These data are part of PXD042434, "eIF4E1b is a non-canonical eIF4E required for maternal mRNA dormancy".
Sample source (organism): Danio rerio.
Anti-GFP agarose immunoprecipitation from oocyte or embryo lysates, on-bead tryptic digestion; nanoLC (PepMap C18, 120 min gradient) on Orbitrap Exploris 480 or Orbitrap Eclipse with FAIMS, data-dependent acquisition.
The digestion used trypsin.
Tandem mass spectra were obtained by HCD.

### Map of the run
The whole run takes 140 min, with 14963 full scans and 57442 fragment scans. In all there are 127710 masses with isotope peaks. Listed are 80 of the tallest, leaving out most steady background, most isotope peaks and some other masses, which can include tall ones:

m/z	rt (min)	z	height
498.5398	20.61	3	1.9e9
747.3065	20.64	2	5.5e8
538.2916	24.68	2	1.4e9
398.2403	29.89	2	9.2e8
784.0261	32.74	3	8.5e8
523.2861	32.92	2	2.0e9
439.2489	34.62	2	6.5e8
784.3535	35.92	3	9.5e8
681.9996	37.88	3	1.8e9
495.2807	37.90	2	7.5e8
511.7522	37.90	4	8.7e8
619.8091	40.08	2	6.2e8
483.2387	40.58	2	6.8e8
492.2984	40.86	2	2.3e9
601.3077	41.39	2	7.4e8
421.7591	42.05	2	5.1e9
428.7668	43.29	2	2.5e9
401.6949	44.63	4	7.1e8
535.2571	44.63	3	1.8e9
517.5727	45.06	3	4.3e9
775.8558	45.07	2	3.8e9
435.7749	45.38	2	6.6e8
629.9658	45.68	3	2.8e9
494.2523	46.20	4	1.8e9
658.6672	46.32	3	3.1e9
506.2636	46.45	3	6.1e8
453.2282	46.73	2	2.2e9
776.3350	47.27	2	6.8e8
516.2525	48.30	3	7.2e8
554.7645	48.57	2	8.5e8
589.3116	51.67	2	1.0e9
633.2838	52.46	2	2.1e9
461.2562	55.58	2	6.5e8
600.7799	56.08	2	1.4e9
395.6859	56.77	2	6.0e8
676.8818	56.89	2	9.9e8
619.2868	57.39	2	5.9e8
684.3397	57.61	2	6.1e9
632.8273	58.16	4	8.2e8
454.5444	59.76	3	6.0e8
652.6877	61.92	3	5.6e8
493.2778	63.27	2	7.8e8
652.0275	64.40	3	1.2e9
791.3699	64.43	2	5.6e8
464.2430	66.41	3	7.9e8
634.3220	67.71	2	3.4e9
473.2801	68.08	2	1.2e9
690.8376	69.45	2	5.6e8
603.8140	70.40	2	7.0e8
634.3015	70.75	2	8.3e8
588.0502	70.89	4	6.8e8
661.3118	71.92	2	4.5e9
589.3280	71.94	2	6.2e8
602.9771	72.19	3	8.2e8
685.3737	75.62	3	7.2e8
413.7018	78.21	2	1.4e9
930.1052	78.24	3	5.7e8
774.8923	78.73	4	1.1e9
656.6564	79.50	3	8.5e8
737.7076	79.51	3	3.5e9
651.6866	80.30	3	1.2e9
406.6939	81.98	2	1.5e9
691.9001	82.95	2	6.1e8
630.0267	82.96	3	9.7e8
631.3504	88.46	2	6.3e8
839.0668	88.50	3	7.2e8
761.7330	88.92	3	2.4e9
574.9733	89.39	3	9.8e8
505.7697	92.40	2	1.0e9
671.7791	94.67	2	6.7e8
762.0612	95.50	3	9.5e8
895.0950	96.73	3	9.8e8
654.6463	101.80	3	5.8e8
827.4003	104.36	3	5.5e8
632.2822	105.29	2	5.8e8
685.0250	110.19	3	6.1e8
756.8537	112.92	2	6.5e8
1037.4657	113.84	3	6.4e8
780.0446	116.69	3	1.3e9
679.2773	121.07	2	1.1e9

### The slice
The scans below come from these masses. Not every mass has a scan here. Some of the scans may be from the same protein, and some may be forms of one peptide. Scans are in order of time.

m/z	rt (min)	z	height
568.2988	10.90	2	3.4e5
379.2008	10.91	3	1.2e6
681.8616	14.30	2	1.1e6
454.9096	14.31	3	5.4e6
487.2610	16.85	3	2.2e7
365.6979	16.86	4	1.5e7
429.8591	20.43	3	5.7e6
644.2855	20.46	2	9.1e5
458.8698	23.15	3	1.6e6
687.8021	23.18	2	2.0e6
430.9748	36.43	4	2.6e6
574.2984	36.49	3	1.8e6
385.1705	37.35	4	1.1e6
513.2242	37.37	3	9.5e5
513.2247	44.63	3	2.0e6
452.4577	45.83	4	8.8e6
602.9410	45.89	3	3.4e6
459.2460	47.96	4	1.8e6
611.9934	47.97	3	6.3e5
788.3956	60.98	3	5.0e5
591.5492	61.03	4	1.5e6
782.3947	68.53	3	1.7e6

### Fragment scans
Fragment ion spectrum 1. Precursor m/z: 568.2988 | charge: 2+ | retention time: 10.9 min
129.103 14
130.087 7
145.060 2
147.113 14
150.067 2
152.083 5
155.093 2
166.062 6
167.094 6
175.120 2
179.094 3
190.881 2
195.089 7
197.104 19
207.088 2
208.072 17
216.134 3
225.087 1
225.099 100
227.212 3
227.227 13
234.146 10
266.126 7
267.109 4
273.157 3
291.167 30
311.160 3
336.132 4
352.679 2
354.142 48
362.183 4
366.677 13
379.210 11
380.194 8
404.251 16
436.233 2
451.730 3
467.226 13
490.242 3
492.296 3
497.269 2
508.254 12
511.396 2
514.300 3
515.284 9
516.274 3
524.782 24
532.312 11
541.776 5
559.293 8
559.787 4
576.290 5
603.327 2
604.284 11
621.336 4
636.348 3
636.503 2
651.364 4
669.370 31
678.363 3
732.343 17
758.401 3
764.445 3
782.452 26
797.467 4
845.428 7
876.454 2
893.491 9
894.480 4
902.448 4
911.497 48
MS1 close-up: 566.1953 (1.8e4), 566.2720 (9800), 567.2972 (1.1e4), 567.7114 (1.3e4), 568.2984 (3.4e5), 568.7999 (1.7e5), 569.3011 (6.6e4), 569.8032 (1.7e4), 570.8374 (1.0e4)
Match: SHEIHQIGSK
ID confidence: 0.99
Explained peaks: y1+ (147.113) | y2+ (234.146) | y3+ (291.167) | y4+ (404.251) | y5+ (532.312) | y6+ (669.370) | y7+ (782.452) | y8+ (911.497) | y9++ (524.782) | b2+ (225.099) | b3+ (354.142) | b4+ (467.226) | b5+ (604.284) | b6+ (732.343) | b6++ (366.677) | b7+ (845.428) | b8+ (902.448) | b8++ (451.730) | y1-H2O+ (129.103) | y1-NH3+ (130.087) | y2-H2O+ (216.134) | y3-H2O+ (273.157) | y5-H2O+ (514.300) | y5-NH3+ (515.284) | y6-H2O+ (651.364) | y7-H2O+ (764.445) | y8-H2O+ (893.491) | y9-NH3++ (516.274) | b2-H2O+ (207.088) | b3-H2O+ (336.132) | a2+ (197.104) | a5+ (576.290) | prec-H2O++ (559.293) | prec-NH3++ (559.787) | int. GS (145.060) | int. HQ (266.126) | int. HE (267.109) | int. HEI-H2O (362.183) | int. IHQ (379.210) | int. HEI (380.194) | int. HQIG (436.233) | int. IHQI (492.296) | int. EIHQ (508.254)

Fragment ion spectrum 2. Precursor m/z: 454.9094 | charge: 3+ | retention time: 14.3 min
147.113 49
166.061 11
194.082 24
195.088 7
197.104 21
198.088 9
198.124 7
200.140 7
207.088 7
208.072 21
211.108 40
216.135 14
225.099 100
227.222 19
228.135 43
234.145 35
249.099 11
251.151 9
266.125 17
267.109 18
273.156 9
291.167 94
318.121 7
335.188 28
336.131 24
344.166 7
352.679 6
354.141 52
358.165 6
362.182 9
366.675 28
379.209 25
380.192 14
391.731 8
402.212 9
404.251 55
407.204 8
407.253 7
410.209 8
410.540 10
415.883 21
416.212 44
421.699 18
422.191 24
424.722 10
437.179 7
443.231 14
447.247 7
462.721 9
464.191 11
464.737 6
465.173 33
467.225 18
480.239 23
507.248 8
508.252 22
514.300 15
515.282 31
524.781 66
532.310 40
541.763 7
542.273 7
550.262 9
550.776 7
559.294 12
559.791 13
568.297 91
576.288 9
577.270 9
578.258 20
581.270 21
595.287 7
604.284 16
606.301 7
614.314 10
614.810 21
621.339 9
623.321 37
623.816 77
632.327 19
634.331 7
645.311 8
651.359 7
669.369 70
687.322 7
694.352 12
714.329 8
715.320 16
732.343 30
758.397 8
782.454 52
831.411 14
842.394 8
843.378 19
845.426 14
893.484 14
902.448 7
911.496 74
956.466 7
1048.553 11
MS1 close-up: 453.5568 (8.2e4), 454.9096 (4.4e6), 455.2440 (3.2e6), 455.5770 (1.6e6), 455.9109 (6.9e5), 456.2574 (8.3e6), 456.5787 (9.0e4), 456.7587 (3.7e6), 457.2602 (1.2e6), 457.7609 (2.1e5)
Against scan 1, the neutral mass is about 227.12 Da heavier. Recurring here: scan 1's y2+, y3+, y4+, y5+, y6+, y7+, y8+ and y9++. Shifted by that mass, divided by the ion's charge: that scan's b3+ to 581.270 (b5+ here), b4+ to 694.352 (b6+ here), b5+ to 831.411 (b7+ here), b6++ to 480.239 (b8++ here).
Match: VQSHEIHQIGSK
ID confidence: 0.99
Explained peaks: y1+ (147.113) | y2+ (234.145) | y3+ (291.167) | y4+ (404.251) | y5+ (532.310) | y6+ (669.369) | y6++ (335.188) | y7+ (782.454) | y7++ (391.731) | y8+ (911.496) | y9+ (1048.553) | y9++ (524.781) | y10++ (568.297) | y11++ (632.327) | b2+ (228.135) | b5+ (581.270) | b6+ (694.352) | b7+ (831.411) | b7++ (416.212) | b8++ (480.239) | y2-H2O+ (216.135) | y3-H2O+ (273.156) | y5-H2O+ (514.300) | y5-NH3+ (515.282) | y6-H2O+ (651.359) | y8-H2O+ (893.484) | y8-H2O++ (447.247) | y10-H2O++ (559.294) | y11-H2O++ (623.321) | y11-NH3++ (623.816) | b2-NH3+ (211.108) | b7-H2O++ (407.204) | a2+ (200.140) | int. SH-CO (197.104) | int. SH-H2O (207.088) | int. SH (225.099) | int. HE-H2O (249.099) | int. IH (251.151) | int. HQ (266.125) | int. HE (267.109) | int. SHE-H2O (336.131) | int. SHE (354.141) | int. HEI-H2O (362.182) | int. IHQ (379.209) | int. HEI (380.192) | int. SHEI (467.225) | int. EIHQ (508.252) | y10-H2O++ isotope (559.791)

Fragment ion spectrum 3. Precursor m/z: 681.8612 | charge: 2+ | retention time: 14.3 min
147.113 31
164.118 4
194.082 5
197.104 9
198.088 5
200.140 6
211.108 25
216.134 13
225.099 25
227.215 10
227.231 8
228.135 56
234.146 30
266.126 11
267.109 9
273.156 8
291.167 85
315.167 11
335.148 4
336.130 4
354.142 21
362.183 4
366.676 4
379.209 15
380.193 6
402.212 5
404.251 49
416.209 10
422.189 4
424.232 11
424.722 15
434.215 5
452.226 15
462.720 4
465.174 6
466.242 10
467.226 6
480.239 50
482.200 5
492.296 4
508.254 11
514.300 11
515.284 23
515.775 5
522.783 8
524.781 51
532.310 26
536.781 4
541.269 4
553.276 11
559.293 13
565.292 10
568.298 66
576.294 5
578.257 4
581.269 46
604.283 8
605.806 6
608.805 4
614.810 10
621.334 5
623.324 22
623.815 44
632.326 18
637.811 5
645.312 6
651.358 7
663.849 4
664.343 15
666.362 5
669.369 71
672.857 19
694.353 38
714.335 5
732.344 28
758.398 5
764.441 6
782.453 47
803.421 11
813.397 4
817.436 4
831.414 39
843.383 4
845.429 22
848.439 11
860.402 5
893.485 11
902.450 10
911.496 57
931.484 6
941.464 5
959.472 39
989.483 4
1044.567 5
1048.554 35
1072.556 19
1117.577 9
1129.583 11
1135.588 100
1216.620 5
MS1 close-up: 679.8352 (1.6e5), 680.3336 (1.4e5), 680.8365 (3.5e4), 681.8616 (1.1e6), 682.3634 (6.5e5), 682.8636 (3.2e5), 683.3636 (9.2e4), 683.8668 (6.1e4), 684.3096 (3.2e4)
The same neutral mass as scan 2, at another charge and at about the same time. The peaks in common include that scan's y5+, y6+, y7+, y8+, y9+, y9++, y10++ and y11++.
Match: VQSHEIHQIGSK
ID confidence: 0.99
Explained peaks: y1+ (147.113) | y2+ (234.146) | y3+ (291.167) | y4+ (404.251) | y5+ (532.310) | y6+ (669.369) | y7+ (782.453) | y8+ (911.496) | y9+ (1048.554) | y9++ (524.781) | y10+ (1135.588) | y10++ (568.298) | y11++ (632.326) | b2+ (228.135) | b3+ (315.167) | b4+ (452.226) | b5+ (581.269) | b6+ (694.353) | b7+ (831.414) | b7++ (416.209) | b8+ (959.472) | b8++ (480.239) | b9+ (1072.556) | b9++ (536.781) | b10+ (1129.583) | b10++ (565.292) | b11+ (1216.620) | b11++ (608.805) | y2-H2O+ (216.134) | y3-H2O+ (273.156) | y5-H2O+ (514.300) | y5-NH3+ (515.284) | y6-H2O+ (651.358) | y7-H2O+ (764.441) | y8-H2O+ (893.485) | y9-H2O++ (515.775) | y10-H2O+ (1117.577) | y10-H2O++ (559.293) | y11-H2O++ (623.324) | y11-NH3++ (623.815) | b2-NH3+ (211.108) | b4-H2O+ (434.215) | b7-H2O+ (813.397) | b8-H2O+ (941.464) | a2+ (200.140) | a4+ (424.232) | a5+ (553.276) | a6+ (666.362) | a7+ (803.421) | a9+ (1044.567) | prec-H2O++ (672.857) | int. SH-CO (197.104) | int. SH (225.099) | int. HQ (266.126) | int. HE (267.109) | int. SHE-H2O (336.130) | int. SHE (354.142) | int. HEI-H2O (362.183) | int. IHQ (379.209) | int. HEI (380.193) | int. SHEI (467.226) | int. QSHE (482.200) | int. IHQI (492.296) | int. EIHQ (508.254)

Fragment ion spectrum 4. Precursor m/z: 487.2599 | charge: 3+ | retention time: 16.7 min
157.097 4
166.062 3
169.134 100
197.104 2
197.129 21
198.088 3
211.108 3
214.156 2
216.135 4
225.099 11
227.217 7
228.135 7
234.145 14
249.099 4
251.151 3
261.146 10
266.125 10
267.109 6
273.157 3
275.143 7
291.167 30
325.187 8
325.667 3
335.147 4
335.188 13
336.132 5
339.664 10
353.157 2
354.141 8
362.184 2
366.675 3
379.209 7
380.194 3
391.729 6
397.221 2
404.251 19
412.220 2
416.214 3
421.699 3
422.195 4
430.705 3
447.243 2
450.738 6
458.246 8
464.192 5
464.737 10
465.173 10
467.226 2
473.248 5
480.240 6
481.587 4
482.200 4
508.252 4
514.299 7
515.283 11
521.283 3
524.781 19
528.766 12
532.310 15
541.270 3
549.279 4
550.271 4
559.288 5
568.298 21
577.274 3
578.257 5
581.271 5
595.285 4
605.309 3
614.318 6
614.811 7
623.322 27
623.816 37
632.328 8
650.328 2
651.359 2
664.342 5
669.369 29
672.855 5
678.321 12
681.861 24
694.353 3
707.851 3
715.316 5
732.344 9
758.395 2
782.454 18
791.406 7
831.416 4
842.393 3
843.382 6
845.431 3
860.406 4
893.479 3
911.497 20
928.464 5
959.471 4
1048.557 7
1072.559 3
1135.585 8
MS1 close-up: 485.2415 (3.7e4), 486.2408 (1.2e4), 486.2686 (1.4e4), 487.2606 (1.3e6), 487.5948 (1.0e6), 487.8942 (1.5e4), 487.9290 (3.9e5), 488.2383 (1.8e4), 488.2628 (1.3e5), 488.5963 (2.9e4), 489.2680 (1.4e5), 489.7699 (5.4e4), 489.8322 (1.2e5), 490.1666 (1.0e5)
Relative to scan 3, the neutral mass is about 97.05 Da heavier. Shared peaks include scan 3's y6+, y7+, y8+, y9+, y9++, y10+, y10++ and y11++. Moved by the same mass: scan 3's b2+ to 325.187 (b3+ here), b3+ to 412.220 (b4+ here), b4+ to 549.279 (b5+ here), b5+ to 678.321 (b6+ here), b6+ to 791.406 (b7+ here).
Match: PVQSHEIHQIGSK
ID confidence: 0.99
Explained peaks: y2+ (234.145) | y3+ (291.167) | y4+ (404.251) | y5+ (532.310) | y6+ (669.369) | y6++ (335.188) | y7+ (782.454) | y7++ (391.729) | y8+ (911.497) | y9+ (1048.557) | y9++ (524.781) | y10+ (1135.585) | y10++ (568.298) | y11++ (632.328) | y12++ (681.861) | b2+ (197.129) | b3+ (325.187) | b4+ (412.220) | b5+ (549.279) | b5++ (275.143) | b6+ (678.321) | b6++ (339.664) | b7+ (791.406) | b8+ (928.464) | b8++ (464.737) | b9++ (528.766) | y2-H2O+ (216.135) | y3-H2O+ (273.157) | y5-H2O+ (514.299) | y5-NH3+ (515.283) | y6-H2O+ (651.359) | y8-H2O+ (893.479) | y8-H2O++ (447.243) | y10-H2O++ (559.288) | y11-H2O++ (623.322) | y11-NH3++ (623.816) | y12-H2O++ (672.855) | b11-NH3++ (605.309) | a2+ (169.134) | a5+ (521.283) | a6+ (650.328) | prec-NH3+++ (481.587) | int. SH-CO (197.104) | int. SH (225.099) | int. VQ (228.135) | int. HE-H2O (249.099) | int. IH (251.151) | int. HQ (266.125) | int. HE (267.109) | int. QSH-H2O (335.147) | int. SHE-H2O (336.132) | int. QSH (353.157) | int. SHE (354.141) | int. HEI-H2O (362.184) | int. IHQ (379.209) | int. HEI (380.194) | int. SHEI (467.226) | int. QSHE (482.200) | int. EIHQ (508.252)

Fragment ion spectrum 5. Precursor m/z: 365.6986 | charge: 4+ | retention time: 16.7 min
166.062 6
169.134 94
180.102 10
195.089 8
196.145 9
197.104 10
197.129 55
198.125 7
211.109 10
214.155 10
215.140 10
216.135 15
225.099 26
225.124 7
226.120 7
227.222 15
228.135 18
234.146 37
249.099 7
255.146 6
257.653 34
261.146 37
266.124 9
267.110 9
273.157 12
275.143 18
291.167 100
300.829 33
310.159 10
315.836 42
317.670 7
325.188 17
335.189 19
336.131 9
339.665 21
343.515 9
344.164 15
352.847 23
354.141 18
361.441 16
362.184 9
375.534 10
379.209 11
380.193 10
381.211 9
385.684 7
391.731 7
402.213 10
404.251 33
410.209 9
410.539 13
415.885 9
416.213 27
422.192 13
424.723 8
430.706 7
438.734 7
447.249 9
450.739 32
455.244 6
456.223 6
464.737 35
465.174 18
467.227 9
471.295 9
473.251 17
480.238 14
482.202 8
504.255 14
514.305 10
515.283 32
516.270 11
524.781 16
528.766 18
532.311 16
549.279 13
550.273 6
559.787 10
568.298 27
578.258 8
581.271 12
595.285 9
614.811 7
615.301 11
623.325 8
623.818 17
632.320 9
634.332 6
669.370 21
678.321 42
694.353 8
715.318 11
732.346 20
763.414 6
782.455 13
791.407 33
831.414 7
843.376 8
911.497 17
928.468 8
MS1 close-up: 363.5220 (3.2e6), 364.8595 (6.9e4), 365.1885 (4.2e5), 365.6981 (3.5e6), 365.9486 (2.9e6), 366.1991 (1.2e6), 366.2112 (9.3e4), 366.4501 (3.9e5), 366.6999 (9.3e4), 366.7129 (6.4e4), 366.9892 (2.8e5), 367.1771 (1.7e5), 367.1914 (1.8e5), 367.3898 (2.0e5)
Same neutral mass as scan 4, in a different charge state and at about the same time. The peaks in common include that scan's y5+, y6+, y6++, y7+, y7++, y8+, y9++ and y10++.
Match: PVQSHEIHQIGSK
ID confidence: 0.99
Explained peaks: y2+ (234.146) | y3+ (291.167) | y4+ (404.251) | y5+ (532.311) | y6+ (669.370) | y6++ (335.189) | y7+ (782.455) | y7++ (391.731) | y8+ (911.497) | y9++ (524.781) | y10++ (568.298) | b2+ (197.129) | b3+ (325.188) | b5+ (549.279) | b5++ (275.143) | b6+ (678.321) | b6++ (339.665) | b7+ (791.407) | b8+ (928.468) | b8++ (464.737) | b8+++ (310.159) | b9++ (528.766) | b9+++ (352.847) | y2-H2O+ (216.135) | y3-H2O+ (273.157) | y5-H2O+ (514.305) | y5-NH3+ (515.283) | y5-H2O++ (257.653) | y8-H2O++ (447.249) | y9-NH3++ (516.270) | y10-NH3++ (559.787) | y11-H2O++ (623.325) | y11-NH3++ (623.818) | b8-NH3++ (456.223) | a2+ (169.134) | a7+ (763.414) | prec-NH3++++ (361.441) | int. SH-CO (197.104) | int. SH (225.099) | int. VQ (228.135) | int. HE-H2O (249.099) | int. HQ (266.124) | int. HE (267.110) | int. SHE-H2O (336.131) | int. SHE (354.141) | int. HEI-H2O (362.184) | int. IHQ (379.209) | int. HEI (380.193) | int. SHEI (467.227) | int. QSHE (482.202)

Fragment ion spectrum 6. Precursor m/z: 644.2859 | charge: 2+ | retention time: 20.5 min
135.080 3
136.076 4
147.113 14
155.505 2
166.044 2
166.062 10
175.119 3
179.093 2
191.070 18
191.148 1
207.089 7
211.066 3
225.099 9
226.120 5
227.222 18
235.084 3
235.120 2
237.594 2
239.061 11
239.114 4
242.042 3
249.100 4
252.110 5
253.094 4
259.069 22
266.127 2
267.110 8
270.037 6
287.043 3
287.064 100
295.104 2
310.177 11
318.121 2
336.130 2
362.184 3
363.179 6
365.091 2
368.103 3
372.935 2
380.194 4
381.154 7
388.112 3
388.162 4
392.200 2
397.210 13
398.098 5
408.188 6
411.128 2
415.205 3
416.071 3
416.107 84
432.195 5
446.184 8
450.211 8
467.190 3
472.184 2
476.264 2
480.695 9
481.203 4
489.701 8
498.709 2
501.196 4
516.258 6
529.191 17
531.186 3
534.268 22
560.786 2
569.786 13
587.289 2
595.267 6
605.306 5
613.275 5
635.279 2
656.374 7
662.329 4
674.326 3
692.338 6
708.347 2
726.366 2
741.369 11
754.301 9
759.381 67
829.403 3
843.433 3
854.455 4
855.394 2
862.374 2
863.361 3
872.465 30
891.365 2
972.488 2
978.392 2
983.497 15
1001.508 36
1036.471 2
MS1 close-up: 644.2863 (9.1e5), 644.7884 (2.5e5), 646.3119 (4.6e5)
Match: C[+45.9877]HELPQHSYK
ID confidence: 0.90
Explained peaks: y1+ (147.113) | y2+ (310.177) | y3+ (397.210) | y4+ (534.268) | y5+ (662.329) | y6+ (759.381) | y6++ (380.194) | y7+ (872.465) | y8+ (1001.508) | y9++ (569.786) | b2+ (287.064) | b3+ (416.107) | b4+ (529.191) | b6+ (754.301) | b7+ (891.365) | b7++ (446.184) | b8+ (978.392) | b8++ (489.701) | y4-H2O+ (516.258) | y6-H2O+ (741.369) | y7-H2O+ (854.455) | y8-H2O+ (983.497) | y9-H2O++ (560.786) | b3-H2O+ (398.098) | b8-H2O++ (480.695) | a2+ (259.069) | a3+ (388.112) | a4+ (501.196) | prec-H2O++ (635.279) | int. HS-H2O (207.089) | int. HS (225.099) | int. PQ (226.120) | int. HE-CO (239.114) | int. HE-H2O (249.100) | int. QH (266.127) | int. HE (267.110) | int. PQH (363.179) | int. HSY (388.162) | int. PQHS (450.211) | int. LPQH (476.264) | int. PQHSY (613.275) | imm Y (136.076)

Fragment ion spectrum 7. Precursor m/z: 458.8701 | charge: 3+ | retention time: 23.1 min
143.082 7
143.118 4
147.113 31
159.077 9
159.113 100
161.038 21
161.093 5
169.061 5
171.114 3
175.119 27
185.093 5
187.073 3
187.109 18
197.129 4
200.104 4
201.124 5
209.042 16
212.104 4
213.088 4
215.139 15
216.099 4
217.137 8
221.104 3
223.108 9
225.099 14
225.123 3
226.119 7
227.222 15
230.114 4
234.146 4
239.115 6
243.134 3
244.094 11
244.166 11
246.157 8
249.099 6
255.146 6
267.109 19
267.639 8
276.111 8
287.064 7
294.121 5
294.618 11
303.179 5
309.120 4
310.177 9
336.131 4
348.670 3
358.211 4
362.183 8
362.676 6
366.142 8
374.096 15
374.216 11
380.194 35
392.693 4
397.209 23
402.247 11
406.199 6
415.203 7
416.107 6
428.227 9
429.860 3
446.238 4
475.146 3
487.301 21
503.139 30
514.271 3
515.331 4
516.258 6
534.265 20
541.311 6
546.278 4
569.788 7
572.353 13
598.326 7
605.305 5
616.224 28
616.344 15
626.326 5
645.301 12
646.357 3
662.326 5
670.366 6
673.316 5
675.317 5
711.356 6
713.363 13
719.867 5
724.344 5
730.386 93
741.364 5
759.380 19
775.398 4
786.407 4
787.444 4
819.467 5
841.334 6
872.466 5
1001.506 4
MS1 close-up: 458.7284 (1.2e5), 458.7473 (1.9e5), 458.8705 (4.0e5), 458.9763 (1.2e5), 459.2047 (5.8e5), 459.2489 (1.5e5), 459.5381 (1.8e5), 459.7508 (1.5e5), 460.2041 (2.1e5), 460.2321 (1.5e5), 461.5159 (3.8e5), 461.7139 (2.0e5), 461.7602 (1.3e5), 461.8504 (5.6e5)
Compared with scan 6, this peptide measures about 87.03 Da heavier. The peaks in common include that scan's y3+, y4+, y5+, y6+, y6++, y7+, y8+ and y9++. Shifted by that mass: that scan's b2+ to 374.096 (b3+ here), b3+ to 503.139 (b4+ here), b4+ to 616.224 (b5+ here), b6+ to 841.334 (b7+ here).
Match: SC[+45.9877]HELPQHSYK
ID confidence: 0.90
Explained peaks: y1+ (147.113) | y2+ (310.177) | y3+ (397.209) | y4+ (534.265) | y4++ (267.639) | y5+ (662.326) | y6+ (759.380) | y6++ (380.194) | y7+ (872.466) | y8+ (1001.506) | y9++ (569.788) | y10+++ (429.860) | b3+ (374.096) | b4+ (503.139) | b5+ (616.224) | b7+ (841.334) | y4-H2O+ (516.258) | y5-NH3+ (645.301) | y6-H2O+ (741.364) | y7-NH3++ (428.227) | a2+ (209.042) | a4+ (475.146) | int. C[+45.9877]HE (416.107)

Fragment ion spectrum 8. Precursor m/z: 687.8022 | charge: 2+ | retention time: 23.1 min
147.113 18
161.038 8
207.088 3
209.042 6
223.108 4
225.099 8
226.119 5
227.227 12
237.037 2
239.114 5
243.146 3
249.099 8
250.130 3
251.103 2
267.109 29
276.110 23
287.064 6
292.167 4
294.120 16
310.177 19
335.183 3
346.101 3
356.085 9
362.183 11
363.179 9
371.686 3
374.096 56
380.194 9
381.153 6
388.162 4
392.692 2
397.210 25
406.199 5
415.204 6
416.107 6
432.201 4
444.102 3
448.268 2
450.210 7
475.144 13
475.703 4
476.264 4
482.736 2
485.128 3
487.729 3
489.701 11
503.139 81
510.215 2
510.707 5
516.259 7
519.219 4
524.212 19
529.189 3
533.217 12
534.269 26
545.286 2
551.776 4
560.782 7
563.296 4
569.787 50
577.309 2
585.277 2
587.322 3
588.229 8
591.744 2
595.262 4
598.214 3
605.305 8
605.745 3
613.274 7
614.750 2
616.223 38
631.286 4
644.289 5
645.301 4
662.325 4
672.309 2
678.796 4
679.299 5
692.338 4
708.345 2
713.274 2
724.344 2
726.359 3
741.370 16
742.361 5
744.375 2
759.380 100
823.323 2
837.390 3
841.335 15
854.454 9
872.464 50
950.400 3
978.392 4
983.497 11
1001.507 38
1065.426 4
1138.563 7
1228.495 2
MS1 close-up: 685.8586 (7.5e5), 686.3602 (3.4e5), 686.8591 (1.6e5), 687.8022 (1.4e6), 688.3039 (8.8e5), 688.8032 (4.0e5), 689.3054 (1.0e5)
The same neutral mass as scan 7, at another charge and at about the same time. The peaks in common include that scan's y3+, y4+, y5+, y6+, y6++, y7+, y8+ and y9++.
Match: SC[+45.9877]HELPQHSYK
ID confidence: 0.90
Explained peaks: y1+ (147.113) | y2+ (310.177) | y3+ (397.210) | y4+ (534.269) | y5+ (662.325) | y6+ (759.380) | y6++ (380.194) | y7+ (872.464) | y8+ (1001.507) | y9+ (1138.563) | y9++ (569.787) | y10++ (644.289) | b2+ (237.037) | b3+ (374.096) | b4+ (503.139) | b5+ (616.223) | b6+ (713.274) | b7+ (841.335) | b8+ (978.392) | b8++ (489.701) | b9+ (1065.426) | b9++ (533.217) | b10+ (1228.495) | b10++ (614.750) | y2-H2O+ (292.167) | y4-H2O+ (516.259) | y5-NH3+ (645.301) | y6-H2O+ (741.370) | y7-H2O+ (854.454) | y8-H2O+ (983.497) | y9-H2O++ (560.782) | b3-H2O+ (356.085) | b4-H2O+ (485.128) | b5-H2O+ (598.214) | b7-H2O+ (823.323) | b9-H2O++ (524.212) | b10-H2O++ (605.745) | a2+ (209.042) | a3+ (346.101) | a4+ (475.144) | a5+ (588.229) | a8+ (950.400) | prec-H2O++ (678.796) | int. HS-H2O (207.088) | int. SY-CO (223.108) | int. HS (225.099) | int. PQ (226.119) | int. HE-CO (239.114) | int. HE-H2O (249.099) | int. SY (251.103) | int. HE (267.109) | int. C[+45.9877]H (287.064) | int. PQH (363.179) | int. HSY (388.162) | int. C[+45.9877]HE (416.107) | int. PQHS (450.210) | int. LPQH (476.264) | int. C[+45.9877]HEL (529.189) | int. PQHSY (613.274) | prec-H2O++ isotope (679.299)

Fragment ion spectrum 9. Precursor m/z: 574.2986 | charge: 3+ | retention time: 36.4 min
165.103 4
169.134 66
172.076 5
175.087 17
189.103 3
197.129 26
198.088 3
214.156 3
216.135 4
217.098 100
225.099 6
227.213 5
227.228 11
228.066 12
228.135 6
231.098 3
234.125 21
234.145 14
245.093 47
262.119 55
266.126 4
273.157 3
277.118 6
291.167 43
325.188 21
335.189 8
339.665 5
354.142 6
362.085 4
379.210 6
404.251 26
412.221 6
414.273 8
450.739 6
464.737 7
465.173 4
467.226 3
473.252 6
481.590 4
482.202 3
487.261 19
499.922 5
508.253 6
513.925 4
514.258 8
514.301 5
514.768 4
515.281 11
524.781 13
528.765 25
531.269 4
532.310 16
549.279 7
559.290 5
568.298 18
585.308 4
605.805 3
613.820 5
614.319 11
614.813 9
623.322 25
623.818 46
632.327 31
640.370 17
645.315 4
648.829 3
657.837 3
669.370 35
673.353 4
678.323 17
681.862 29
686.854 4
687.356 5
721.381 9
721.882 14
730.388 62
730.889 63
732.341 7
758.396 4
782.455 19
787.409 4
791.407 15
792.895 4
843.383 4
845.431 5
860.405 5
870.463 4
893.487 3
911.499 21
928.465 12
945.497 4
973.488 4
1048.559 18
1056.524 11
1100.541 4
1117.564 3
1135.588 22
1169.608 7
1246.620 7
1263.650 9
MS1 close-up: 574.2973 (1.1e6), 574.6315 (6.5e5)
Against scan 5, this peptide measures about 261.11 Da heavier. The peaks in common include scan 5's y4+, y5+, y6+, y6++, y7+, y8+, y9++ and y10++.
Match: FNPVQSHEIHQIGSK
ID confidence: 0.99
Explained peaks: y2+ (234.145) | y3+ (291.167) | y4+ (404.251) | y5+ (532.310) | y6+ (669.370) | y6++ (335.189) | y7+ (782.455) | y8+ (911.499) | y9+ (1048.559) | y9++ (524.781) | y10+ (1135.588) | y10++ (568.298) | y11+ (1263.650) | y11++ (632.327) | y12++ (681.862) | y13++ (730.388) | y13+++ (487.261) | y14++ (787.409) | b2+ (262.119) | y2-H2O+ (216.135) | y3-H2O+ (273.157) | y5-H2O+ (514.301) | y5-NH3+ (515.281) | y8-H2O+ (893.487) | y10-H2O++ (559.290) | y11-NH3+ (1246.620) | y11-H2O++ (623.322) | y11-NH3++ (623.818) | y12-NH3++ (673.353) | y13-H2O++ (721.381) | y13-NH3++ (721.882) | b2-NH3+ (245.093) | a2+ (234.125) | int. PV-CO (169.134) | int. PV (197.129) | int. SH (225.099) | int. VQ (228.135) | int. HQ (266.126) | int. PVQ (325.188) | int. SHE (354.142) | int. IHQ (379.210) | int. PVQS (412.221) | int. SHEI (467.226) | int. QSHE (482.202) | int. EIHQ (508.253) | int. PVQSH (549.279) | int. PVQSHE (678.323) | y13++ isotope (730.889)

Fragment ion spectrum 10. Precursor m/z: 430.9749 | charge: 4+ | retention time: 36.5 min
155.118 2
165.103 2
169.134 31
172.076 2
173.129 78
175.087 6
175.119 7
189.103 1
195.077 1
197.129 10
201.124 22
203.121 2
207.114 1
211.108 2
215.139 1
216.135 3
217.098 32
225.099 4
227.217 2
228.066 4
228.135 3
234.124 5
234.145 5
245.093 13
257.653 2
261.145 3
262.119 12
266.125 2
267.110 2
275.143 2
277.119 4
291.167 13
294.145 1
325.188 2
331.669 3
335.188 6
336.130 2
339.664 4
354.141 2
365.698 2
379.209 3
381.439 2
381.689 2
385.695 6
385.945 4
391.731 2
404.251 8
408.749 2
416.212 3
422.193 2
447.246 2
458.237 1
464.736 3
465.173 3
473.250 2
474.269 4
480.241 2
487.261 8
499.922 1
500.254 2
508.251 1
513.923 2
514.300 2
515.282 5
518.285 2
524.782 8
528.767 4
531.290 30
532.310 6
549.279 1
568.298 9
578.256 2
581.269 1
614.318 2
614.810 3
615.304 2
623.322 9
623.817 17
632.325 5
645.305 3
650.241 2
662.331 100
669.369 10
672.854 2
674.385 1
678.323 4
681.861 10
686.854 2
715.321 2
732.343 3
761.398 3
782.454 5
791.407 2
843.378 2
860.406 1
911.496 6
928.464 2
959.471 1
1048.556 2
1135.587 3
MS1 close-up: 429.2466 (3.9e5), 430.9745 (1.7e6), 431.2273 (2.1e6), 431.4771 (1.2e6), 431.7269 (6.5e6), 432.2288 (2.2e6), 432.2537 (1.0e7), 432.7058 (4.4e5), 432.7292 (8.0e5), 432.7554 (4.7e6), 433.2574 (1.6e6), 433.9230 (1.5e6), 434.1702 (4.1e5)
Same neutral mass as scan 9, in a different charge state and at about the same time. Recurring here: that scan's y8+, y9+, y9++, y10+, y10++, y11++, y12++ and y13+++.
Match: FNPVQSHEIHQIGSK
ID confidence: 0.99
Explained peaks: y2+ (234.145) | y3+ (291.167) | y4+ (404.251) | y5+ (532.310) | y6+ (669.369) | y6++ (335.188) | y7+ (782.454) | y7++ (391.731) | y8+ (911.496) | y9+ (1048.556) | y9++ (524.782) | y10+ (1135.587) | y10++ (568.298) | y11++ (632.325) | y12++ (681.861) | y13+++ (487.261) | y13++++ (365.698) | b2+ (262.119) | b4+ (458.237) | y2-H2O+ (216.135) | y5-H2O+ (514.300) | y5-NH3+ (515.282) | y5-H2O++ (257.653) | y8-H2O++ (447.246) | y11-H2O++ (623.322) | y11-NH3++ (623.817) | y12-H2O++ (672.854) | b2-NH3+ (245.093) | a2+ (234.124) | int. PVQ (325.188) | int. SHE-H2O (336.130) | int. SHE (354.141) | int. IHQ (379.209) | int. EIHQ (508.251) | int. PVQSH (549.279) | int. PVQSHE (678.323)

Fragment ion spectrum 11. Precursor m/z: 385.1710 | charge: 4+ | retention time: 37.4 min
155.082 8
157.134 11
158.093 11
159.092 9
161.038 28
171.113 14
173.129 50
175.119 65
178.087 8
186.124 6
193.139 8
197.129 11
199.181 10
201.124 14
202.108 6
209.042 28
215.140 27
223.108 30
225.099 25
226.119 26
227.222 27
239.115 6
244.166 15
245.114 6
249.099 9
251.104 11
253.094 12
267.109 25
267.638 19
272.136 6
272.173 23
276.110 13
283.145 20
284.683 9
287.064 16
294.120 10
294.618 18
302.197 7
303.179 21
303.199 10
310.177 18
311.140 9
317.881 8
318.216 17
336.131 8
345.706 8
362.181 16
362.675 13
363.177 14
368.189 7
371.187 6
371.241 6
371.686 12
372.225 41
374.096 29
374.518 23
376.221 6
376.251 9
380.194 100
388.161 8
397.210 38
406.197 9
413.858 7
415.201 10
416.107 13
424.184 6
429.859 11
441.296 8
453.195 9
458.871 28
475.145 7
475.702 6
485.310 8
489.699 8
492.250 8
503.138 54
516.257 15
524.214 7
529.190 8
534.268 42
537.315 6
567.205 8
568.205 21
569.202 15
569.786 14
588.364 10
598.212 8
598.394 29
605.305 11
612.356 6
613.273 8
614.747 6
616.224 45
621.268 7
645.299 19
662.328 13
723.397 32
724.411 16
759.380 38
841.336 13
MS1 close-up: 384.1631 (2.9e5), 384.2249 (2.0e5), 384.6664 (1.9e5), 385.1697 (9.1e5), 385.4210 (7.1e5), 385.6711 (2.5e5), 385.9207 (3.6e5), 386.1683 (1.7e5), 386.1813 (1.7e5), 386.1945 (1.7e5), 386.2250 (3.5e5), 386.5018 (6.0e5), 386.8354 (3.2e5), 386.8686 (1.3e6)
Relative to scan 8, this peptide measures about 163.07 Da heavier. Shared peaks include scan 8's y2+, y3+, y4+, y5+, y6+, y6++ and y9++. Shifted by that mass, divided by the ion's charge: scan 8's b9++ to 614.747 (b10++ here).
Match: YSC[+45.9877]HELPQHSYK
ID confidence: 0.90
Explained peaks: y2+ (310.177) | y3+ (397.210) | y4+ (534.268) | y4++ (267.638) | y5+ (662.328) | y6+ (759.380) | y6++ (380.194) | y9++ (569.786) | y10+++ (429.859) | y11+++ (458.871) | b2+ (251.104) | b10++ (614.747) | y4-H2O+ (516.257) | y5-NH3+ (645.299) | y6-H2O++ (371.187) | y8-H2O++ (492.250) | a2+ (223.108) | int. PQH (363.177) | int. SC[+45.9877]H (374.096) | int. HSY (388.161) | int. C[+45.9877]HE (416.107) | int. SC[+45.9877]HE (503.138) | int. C[+45.9877]HEL (529.190) | int. PQHSY (613.273)

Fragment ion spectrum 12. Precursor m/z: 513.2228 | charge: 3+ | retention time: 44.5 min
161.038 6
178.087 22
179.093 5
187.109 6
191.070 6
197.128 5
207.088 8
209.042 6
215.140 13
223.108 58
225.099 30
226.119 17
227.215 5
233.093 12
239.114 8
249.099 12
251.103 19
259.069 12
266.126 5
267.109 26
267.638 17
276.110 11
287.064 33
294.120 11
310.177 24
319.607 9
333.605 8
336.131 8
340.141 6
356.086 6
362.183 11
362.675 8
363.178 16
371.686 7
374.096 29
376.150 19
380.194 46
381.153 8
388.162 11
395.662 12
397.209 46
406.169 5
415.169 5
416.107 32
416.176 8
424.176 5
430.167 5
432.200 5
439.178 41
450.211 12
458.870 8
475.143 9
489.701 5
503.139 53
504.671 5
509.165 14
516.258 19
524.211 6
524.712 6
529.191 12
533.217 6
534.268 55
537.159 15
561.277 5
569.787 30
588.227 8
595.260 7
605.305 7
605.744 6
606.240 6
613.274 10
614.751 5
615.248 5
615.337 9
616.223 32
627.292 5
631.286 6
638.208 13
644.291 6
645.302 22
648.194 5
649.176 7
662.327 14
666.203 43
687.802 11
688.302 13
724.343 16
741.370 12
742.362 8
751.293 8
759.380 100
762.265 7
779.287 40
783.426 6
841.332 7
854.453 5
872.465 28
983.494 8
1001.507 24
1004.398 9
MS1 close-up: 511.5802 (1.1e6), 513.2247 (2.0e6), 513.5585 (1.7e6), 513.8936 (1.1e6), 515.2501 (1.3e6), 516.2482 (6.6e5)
Same neutral mass as scan 11, at another charge, but 7 min later. Recurring here: scan 11's y3+, y4+, y4++, y5+, y6+, y6++, y9++ and y11+++.
Match: YSC[+45.9877]HELPQHSYK
ID confidence: 0.90
Explained peaks: y2+ (310.177) | y3+ (397.209) | y4+ (534.268) | y4++ (267.638) | y5+ (662.327) | y6+ (759.380) | y6++ (380.194) | y7+ (872.465) | y8+ (1001.507) | y9++ (569.787) | y10++ (644.291) | y11++ (687.802) | y11+++ (458.870) | b2+ (251.103) | b4+ (537.159) | b5+ (666.203) | b5++ (333.605) | b6+ (779.287) | b8+ (1004.398) | b10++ (614.751) | y4-H2O+ (516.258) | y5-NH3+ (645.302) | y6-H2O+ (741.370) | y7-H2O+ (854.453) | y8-H2O+ (983.494) | y9-NH3++ (561.277) | b2-H2O+ (233.093) | b5-H2O+ (648.194) | b10-H2O++ (605.744) | b10-NH3++ (606.240) | a2+ (223.108) | a4+ (509.165) | a5+ (638.208) | a6+ (751.293) | int. HS-H2O (207.088) | int. HS (225.099) | int. PQ (226.119) | int. HE-CO (239.114) | int. HE-H2O (249.099) | int. C[+45.9877]H-CO (259.069) | int. QH (266.126) | int. HE (267.109) | int. C[+45.9877]H (287.064) | int. SC[+45.9877]H-H2O (356.086) | int. PQH (363.178) | int. SC[+45.9877]H (374.096) | int. HSY (388.162) | int. C[+45.9877]HE (416.107) | int. PQHS (450.211) | int. SC[+45.9877]HE (503.139) | int. C[+45.9877]HEL (529.191) | int. PQHSY (613.274) | b10++ isotope (615.248) | y11++ isotope (688.302)

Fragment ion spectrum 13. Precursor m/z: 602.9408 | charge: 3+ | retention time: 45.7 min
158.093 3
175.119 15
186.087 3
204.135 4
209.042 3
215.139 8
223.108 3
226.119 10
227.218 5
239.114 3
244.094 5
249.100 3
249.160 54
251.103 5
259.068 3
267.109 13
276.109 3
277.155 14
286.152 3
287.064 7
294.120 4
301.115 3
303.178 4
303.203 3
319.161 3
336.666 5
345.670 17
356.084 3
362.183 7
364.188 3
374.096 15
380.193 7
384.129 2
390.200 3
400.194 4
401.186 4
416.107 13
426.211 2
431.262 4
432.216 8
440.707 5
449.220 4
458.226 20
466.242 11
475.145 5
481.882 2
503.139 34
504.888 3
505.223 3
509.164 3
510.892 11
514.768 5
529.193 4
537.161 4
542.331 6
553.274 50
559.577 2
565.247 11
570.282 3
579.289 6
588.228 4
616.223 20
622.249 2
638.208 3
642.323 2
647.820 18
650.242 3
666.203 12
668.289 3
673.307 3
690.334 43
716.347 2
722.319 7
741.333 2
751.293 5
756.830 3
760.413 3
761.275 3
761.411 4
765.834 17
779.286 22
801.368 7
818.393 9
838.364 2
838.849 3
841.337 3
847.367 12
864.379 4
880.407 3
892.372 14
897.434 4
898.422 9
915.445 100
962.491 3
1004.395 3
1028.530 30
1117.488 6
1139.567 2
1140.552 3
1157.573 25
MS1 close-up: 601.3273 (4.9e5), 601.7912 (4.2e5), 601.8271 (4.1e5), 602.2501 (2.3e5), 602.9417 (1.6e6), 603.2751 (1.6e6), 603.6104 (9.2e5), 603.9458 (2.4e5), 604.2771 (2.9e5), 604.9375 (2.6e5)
Match: LYSC[+45.9877]HELPQHSYQR
ID confidence: 0.90
Explained peaks: y1+ (175.119) | y2+ (303.178) | y3+ (466.242) | y4+ (553.274) | y5+ (690.334) | y5++ (345.670) | y6+ (818.393) | y7+ (915.445) | y7++ (458.226) | y8+ (1028.530) | y8++ (514.768) | y9+ (1157.573) | y9++ (579.289) | y10++ (647.820) | y11++ (722.319) | y11+++ (481.882) | y12++ (765.834) | y12+++ (510.892) | y13++ (847.367) | y13+++ (565.247) | b2+ (277.155) | b3+ (364.188) | b5+ (650.242) | b6+ (779.286) | b7+ (892.372) | b9+ (1117.488) | y1-NH3+ (158.093) | y2-NH3+ (286.152) | y3-NH3+ (449.220) | y5-NH3+ (673.307) | y5-H2O++ (336.666) | y6-NH3+ (801.368) | y6-NH3++ (401.186) | y7-H2O+ (897.434) | y7-NH3+ (898.422) | y9-H2O+ (1139.567) | y9-NH3+ (1140.552) | y9-H2O++ (570.282) | y12-H2O++ (756.830) | y13-H2O++ (838.364) | y13-NH3++ (838.849) | b6-H2O+ (761.275) | a2+ (249.160) | a5+ (622.249) | a6+ (751.293) | a7+ (864.379) | int. YS-CO (223.108) | int. PQ (226.119) | int. HE-CO (239.114) | int. HE-H2O (249.100) | int. YS (251.103) | int. C[+45.9877]H-CO (259.068) | int. HE (267.109) | int. C[+45.9877]H (287.064) | int. SC[+45.9877]H-H2O (356.084) | int. HEL-H2O (362.183) | int. SC[+45.9877]H (374.096) | int. HEL (380.193) | int. C[+45.9877]HE (416.107) | int. SC[+45.9877]HE (503.139) | int. C[+45.9877]HEL (529.193) | int. YSC[+45.9877]H (537.161) | int. PQHSYQ (741.333)

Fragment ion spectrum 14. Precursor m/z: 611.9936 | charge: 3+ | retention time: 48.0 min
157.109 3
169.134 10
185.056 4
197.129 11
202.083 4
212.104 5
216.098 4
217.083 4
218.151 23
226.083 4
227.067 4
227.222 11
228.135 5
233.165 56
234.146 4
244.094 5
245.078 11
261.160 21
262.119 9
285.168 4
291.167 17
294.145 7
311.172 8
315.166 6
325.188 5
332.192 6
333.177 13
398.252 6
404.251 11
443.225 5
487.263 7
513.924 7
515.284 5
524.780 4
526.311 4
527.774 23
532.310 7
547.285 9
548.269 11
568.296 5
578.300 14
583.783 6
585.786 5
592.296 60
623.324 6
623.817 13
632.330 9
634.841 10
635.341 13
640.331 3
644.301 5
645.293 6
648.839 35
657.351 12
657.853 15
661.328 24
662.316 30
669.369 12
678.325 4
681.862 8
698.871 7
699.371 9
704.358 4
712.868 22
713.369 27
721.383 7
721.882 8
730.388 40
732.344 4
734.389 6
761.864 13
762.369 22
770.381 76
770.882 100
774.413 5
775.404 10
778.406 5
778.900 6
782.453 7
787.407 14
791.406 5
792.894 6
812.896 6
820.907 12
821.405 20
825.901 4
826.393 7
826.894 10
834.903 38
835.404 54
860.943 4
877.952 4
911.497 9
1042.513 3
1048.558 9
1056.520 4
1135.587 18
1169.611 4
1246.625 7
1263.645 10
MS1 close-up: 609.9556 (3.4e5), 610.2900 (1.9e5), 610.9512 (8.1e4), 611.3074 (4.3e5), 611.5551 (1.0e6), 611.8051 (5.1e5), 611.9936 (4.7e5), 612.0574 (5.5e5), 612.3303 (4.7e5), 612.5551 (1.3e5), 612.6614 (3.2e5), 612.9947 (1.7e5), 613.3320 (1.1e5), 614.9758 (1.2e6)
Compared with scan 9, the neutral mass is about 113.09 Da heavier. Recurring here: scan 9's y10+, y10++, y11+, y11++, y12++, y13++, y13+++ and y14++.
Match: LFNPVQSHEIHQIGSK
ID confidence: 0.99
Explained peaks: y2+ (234.146) | y3+ (291.167) | y4+ (404.251) | y5+ (532.310) | y6+ (669.369) | y7+ (782.453) | y8+ (911.497) | y9+ (1048.558) | y9++ (524.780) | y10+ (1135.587) | y10++ (568.296) | y11+ (1263.645) | y11++ (632.330) | y12++ (681.862) | y13++ (730.388) | y13+++ (487.263) | y14++ (787.407) | y15++ (860.943) | b2+ (261.160) | y5-NH3+ (515.284) | y11-NH3+ (1246.625) | y11-H2O++ (623.324) | y11-NH3++ (623.817) | y13-H2O++ (721.383) | y14-H2O++ (778.406) | y14-NH3++ (778.900) | a2+ (233.165) | int. NPV (311.172) | int. VQS (315.166) | int. PVQ (325.188) | int. PVQSHE (678.325) | y13-H2O++ isotope (721.882)

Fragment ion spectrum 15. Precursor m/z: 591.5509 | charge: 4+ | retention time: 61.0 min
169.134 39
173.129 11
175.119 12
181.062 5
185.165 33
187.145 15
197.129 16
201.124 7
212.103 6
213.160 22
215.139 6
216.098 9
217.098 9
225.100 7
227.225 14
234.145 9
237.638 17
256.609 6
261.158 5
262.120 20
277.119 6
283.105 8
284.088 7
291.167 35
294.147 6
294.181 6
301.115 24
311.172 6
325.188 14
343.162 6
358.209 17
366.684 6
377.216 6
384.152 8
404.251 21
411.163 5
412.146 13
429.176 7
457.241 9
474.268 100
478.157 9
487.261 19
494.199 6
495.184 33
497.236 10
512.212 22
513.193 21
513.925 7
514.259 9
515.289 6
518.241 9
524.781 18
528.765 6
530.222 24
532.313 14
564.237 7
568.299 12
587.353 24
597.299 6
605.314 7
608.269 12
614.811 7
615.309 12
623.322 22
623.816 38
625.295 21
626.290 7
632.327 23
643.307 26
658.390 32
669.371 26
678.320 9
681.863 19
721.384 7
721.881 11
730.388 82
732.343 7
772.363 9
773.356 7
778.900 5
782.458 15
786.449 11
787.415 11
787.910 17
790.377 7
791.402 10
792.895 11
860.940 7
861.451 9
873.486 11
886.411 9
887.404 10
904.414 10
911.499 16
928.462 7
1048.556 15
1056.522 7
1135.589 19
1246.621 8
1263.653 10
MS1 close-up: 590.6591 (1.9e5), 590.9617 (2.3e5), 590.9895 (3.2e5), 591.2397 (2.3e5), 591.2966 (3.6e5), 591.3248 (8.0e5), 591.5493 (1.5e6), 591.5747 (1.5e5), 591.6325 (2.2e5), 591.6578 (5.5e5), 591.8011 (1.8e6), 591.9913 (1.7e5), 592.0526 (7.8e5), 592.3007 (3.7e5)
Against scan 14, the neutral mass is about 529.22 Da heavier. Recurring here: scan 14's y10++, y11+, y11++, y12++, y13++, y13+++, y14++ and y15++. Moved by the same mass: that scan's b2+ to 790.377 (b7+ here).
Match: QN(+0.98)GQTLFNPVQSHEIHQIGSK
ID confidence: 0.95
Explained peaks: y2+ (234.145) | y3+ (291.167) | y4+ (404.251) | y5+ (532.313) | y6+ (669.371) | y7+ (782.458) | y8+ (911.499) | y9+ (1048.556) | y9++ (524.781) | y10+ (1135.589) | y10++ (568.299) | y11+ (1263.653) | y11++ (632.327) | y12++ (681.863) | y13++ (730.388) | y13+++ (487.261) | y14++ (787.415) | y15++ (860.940) | b3+ (301.115) | b4+ (429.176) | b5+ (530.222) | b6+ (643.307) | b7+ (790.377) | b8+ (904.414) | y5-NH3+ (515.289) | y11-NH3+ (1246.621) | y11-H2O++ (623.322) | y11-NH3++ (623.816) | y13-H2O++ (721.384) | y13-NH3++ (721.881) | y14-NH3++ (778.900) | b3-H2O+ (283.105) | b3-NH3+ (284.088) | b4-H2O+ (411.163) | b4-NH3+ (412.146) | b5-H2O+ (512.212) | b5-NH3+ (513.193) | b6-H2O+ (625.295) | b7-H2O+ (772.363) | b7-NH3+ (773.356) | b8-H2O+ (886.411) | b19-H2O++ (1056.522) | a2+ (216.098) | a6+ (615.309) | int. PV-CO (169.134) | int. TL-CO (187.145) | int. PV (197.129) | int. NP (212.103) | int. TL (215.139) | int. SH (225.100) | int. LF (261.158) | int. FN (262.120) | int. NPV (311.172) | int. PVQ (325.188) | int. PVQSHE (678.320) | y14++ isotope (787.910)

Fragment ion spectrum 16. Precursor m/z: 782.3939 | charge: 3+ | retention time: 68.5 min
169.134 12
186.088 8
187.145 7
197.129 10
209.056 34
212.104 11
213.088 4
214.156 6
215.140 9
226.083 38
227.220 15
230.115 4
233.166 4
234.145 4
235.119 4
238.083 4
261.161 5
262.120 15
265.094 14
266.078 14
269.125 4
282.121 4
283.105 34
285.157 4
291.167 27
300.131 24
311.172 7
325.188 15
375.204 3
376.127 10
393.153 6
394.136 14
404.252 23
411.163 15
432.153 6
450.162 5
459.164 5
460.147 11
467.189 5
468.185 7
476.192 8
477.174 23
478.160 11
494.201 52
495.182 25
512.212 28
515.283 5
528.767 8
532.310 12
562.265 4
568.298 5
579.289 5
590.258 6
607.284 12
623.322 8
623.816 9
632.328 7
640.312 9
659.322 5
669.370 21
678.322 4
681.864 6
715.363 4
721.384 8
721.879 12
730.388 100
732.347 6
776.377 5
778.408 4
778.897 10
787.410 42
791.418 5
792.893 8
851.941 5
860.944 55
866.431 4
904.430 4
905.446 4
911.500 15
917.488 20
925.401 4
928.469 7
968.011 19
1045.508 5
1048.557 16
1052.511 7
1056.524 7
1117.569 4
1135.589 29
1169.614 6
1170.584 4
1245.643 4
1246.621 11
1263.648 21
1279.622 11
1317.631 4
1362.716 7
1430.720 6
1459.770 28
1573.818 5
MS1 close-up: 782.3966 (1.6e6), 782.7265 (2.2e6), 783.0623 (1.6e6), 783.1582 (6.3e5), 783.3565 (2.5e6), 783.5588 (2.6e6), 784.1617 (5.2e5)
Compared with scan 15, this peptide measures about 18.01 Da lighter. The peaks in common include that scan's y10+, y10++, y11+, y11++, y12++, y13++, y14++ and y15++. Moved by the same mass: scan 15's b3+ to 283.105, b4+ to 411.163, b5+ to 512.212.
Match: (-17.03)-QNGQTLFNPVQSHEIHQIGSK
ID confidence: 0.99
Explained peaks: y2+ (234.145) | y3+ (291.167) | y4+ (404.252) | y5+ (532.310) | y6+ (669.370) | y8+ (911.500) | y9+ (1048.557) | y10+ (1135.589) | y10++ (568.298) | y11+ (1263.648) | y11++ (632.328) | y12+ (1362.716) | y12++ (681.864) | y13+ (1459.770) | y13++ (730.388) | y14+ (1573.818) | y14++ (787.410) | y15++ (860.944) | y16++ (917.488) | y17++ (968.011) | y20++ (1117.569) | b2+ (226.083) | b3+ (283.105) | b4+ (411.163) | b5+ (512.212) | b19++ (1056.524) | y5-NH3+ (515.283) | y11-H2O+ (1245.643) | y11-NH3+ (1246.621) | y11-H2O++ (623.322) | y11-NH3++ (623.816) | y13-H2O++ (721.384) | y13-NH3++ (721.879) | y14-H2O++ (778.408) | y14-NH3++ (778.897) | y15-H2O++ (851.941) | b2-NH3+ (209.056) | b3-H2O+ (265.094) | b3-NH3+ (266.078) | b4-H2O+ (393.153) | b4-NH3+ (394.136) | b5-H2O+ (494.201) | b5-NH3+ (495.182) | b6-H2O+ (607.284) | b12-H2O+ (1279.622) | int. PV-CO (169.134) | int. GQ (186.088) | int. TL-CO (187.145) | int. PV (197.129) | int. NP (212.104) | int. TL (215.140) | int. QT (230.115) | int. LF-CO (233.166) | int. LF (261.161) | int. FN (262.120) | int. NGQ (300.131) | int. NPV (311.172) | int. PVQ (325.188) | int. LFN (375.204) | int. PVQSHE (678.322)

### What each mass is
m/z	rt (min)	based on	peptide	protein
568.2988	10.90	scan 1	SHEIHQIGSK	si:ch211-146l10.8
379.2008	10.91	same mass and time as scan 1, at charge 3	SHEIHQIGSK	si:ch211-146l10.8
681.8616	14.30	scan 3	VQSHEIHQIGSK	si:ch211-146l10.8
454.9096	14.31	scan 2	VQSHEIHQIGSK	si:ch211-146l10.8
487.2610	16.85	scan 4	PVQSHEIHQIGSK	si:ch211-146l10.8
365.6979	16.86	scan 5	PVQSHEIHQIGSK	si:ch211-146l10.8
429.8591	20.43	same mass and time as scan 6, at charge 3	C[+45.9877]HELPQHSYK	a variant or close relative of si:ch211-146l10.8
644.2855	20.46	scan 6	C[+45.9877]HELPQHSYK	a variant or close relative of si:ch211-146l10.8
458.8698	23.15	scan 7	SC[+45.9877]HELPQHSYK	a variant or close relative of si:ch211-146l10.8
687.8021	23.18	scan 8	SC[+45.9877]HELPQHSYK	a variant or close relative of si:ch211-146l10.8
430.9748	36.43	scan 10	FNPVQSHEIHQIGSK	si:ch211-146l10.8
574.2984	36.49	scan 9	FNPVQSHEIHQIGSK	si:ch211-146l10.8
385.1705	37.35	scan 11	YSC[+45.9877]HELPQHSYK	a variant or close relative of si:ch211-146l10.8
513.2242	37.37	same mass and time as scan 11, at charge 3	YSC[+45.9877]HELPQHSYK	a variant or close relative of si:ch211-146l10.8
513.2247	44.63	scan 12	YSC[+45.9877]HELPQHSYK	a variant or close relative of si:ch211-146l10.8
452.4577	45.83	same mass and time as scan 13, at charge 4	LYSC[+45.9877]HELPQHSYQR	si:ch211-146l10.8
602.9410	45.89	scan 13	LYSC[+45.9877]HELPQHSYQR	si:ch211-146l10.8
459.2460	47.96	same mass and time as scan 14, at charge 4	LFNPVQSHEIHQIGSK	si:ch211-146l10.8
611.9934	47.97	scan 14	LFNPVQSHEIHQIGSK	si:ch211-146l10.8
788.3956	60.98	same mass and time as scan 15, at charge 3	QN(+0.98)GQTLFNPVQSHEIHQIGSK	si:ch211-146l10.8
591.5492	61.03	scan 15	QN(+0.98)GQTLFNPVQSHEIHQIGSK	si:ch211-146l10.8
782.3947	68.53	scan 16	(-17.03)-QNGQTLFNPVQSHEIHQIGSK	si:ch211-146l10.8

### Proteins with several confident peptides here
- Scans 1, 2, 3, 4, 5, 6, 7, 8, 9, 10, 11, 12, 13, 14, 15 and 16: 10 peptides of POU domain, class 6, transcription factor 2 isoform X1 (si:ch211-146l10.8, A0A140LFX8) or of its close relatives.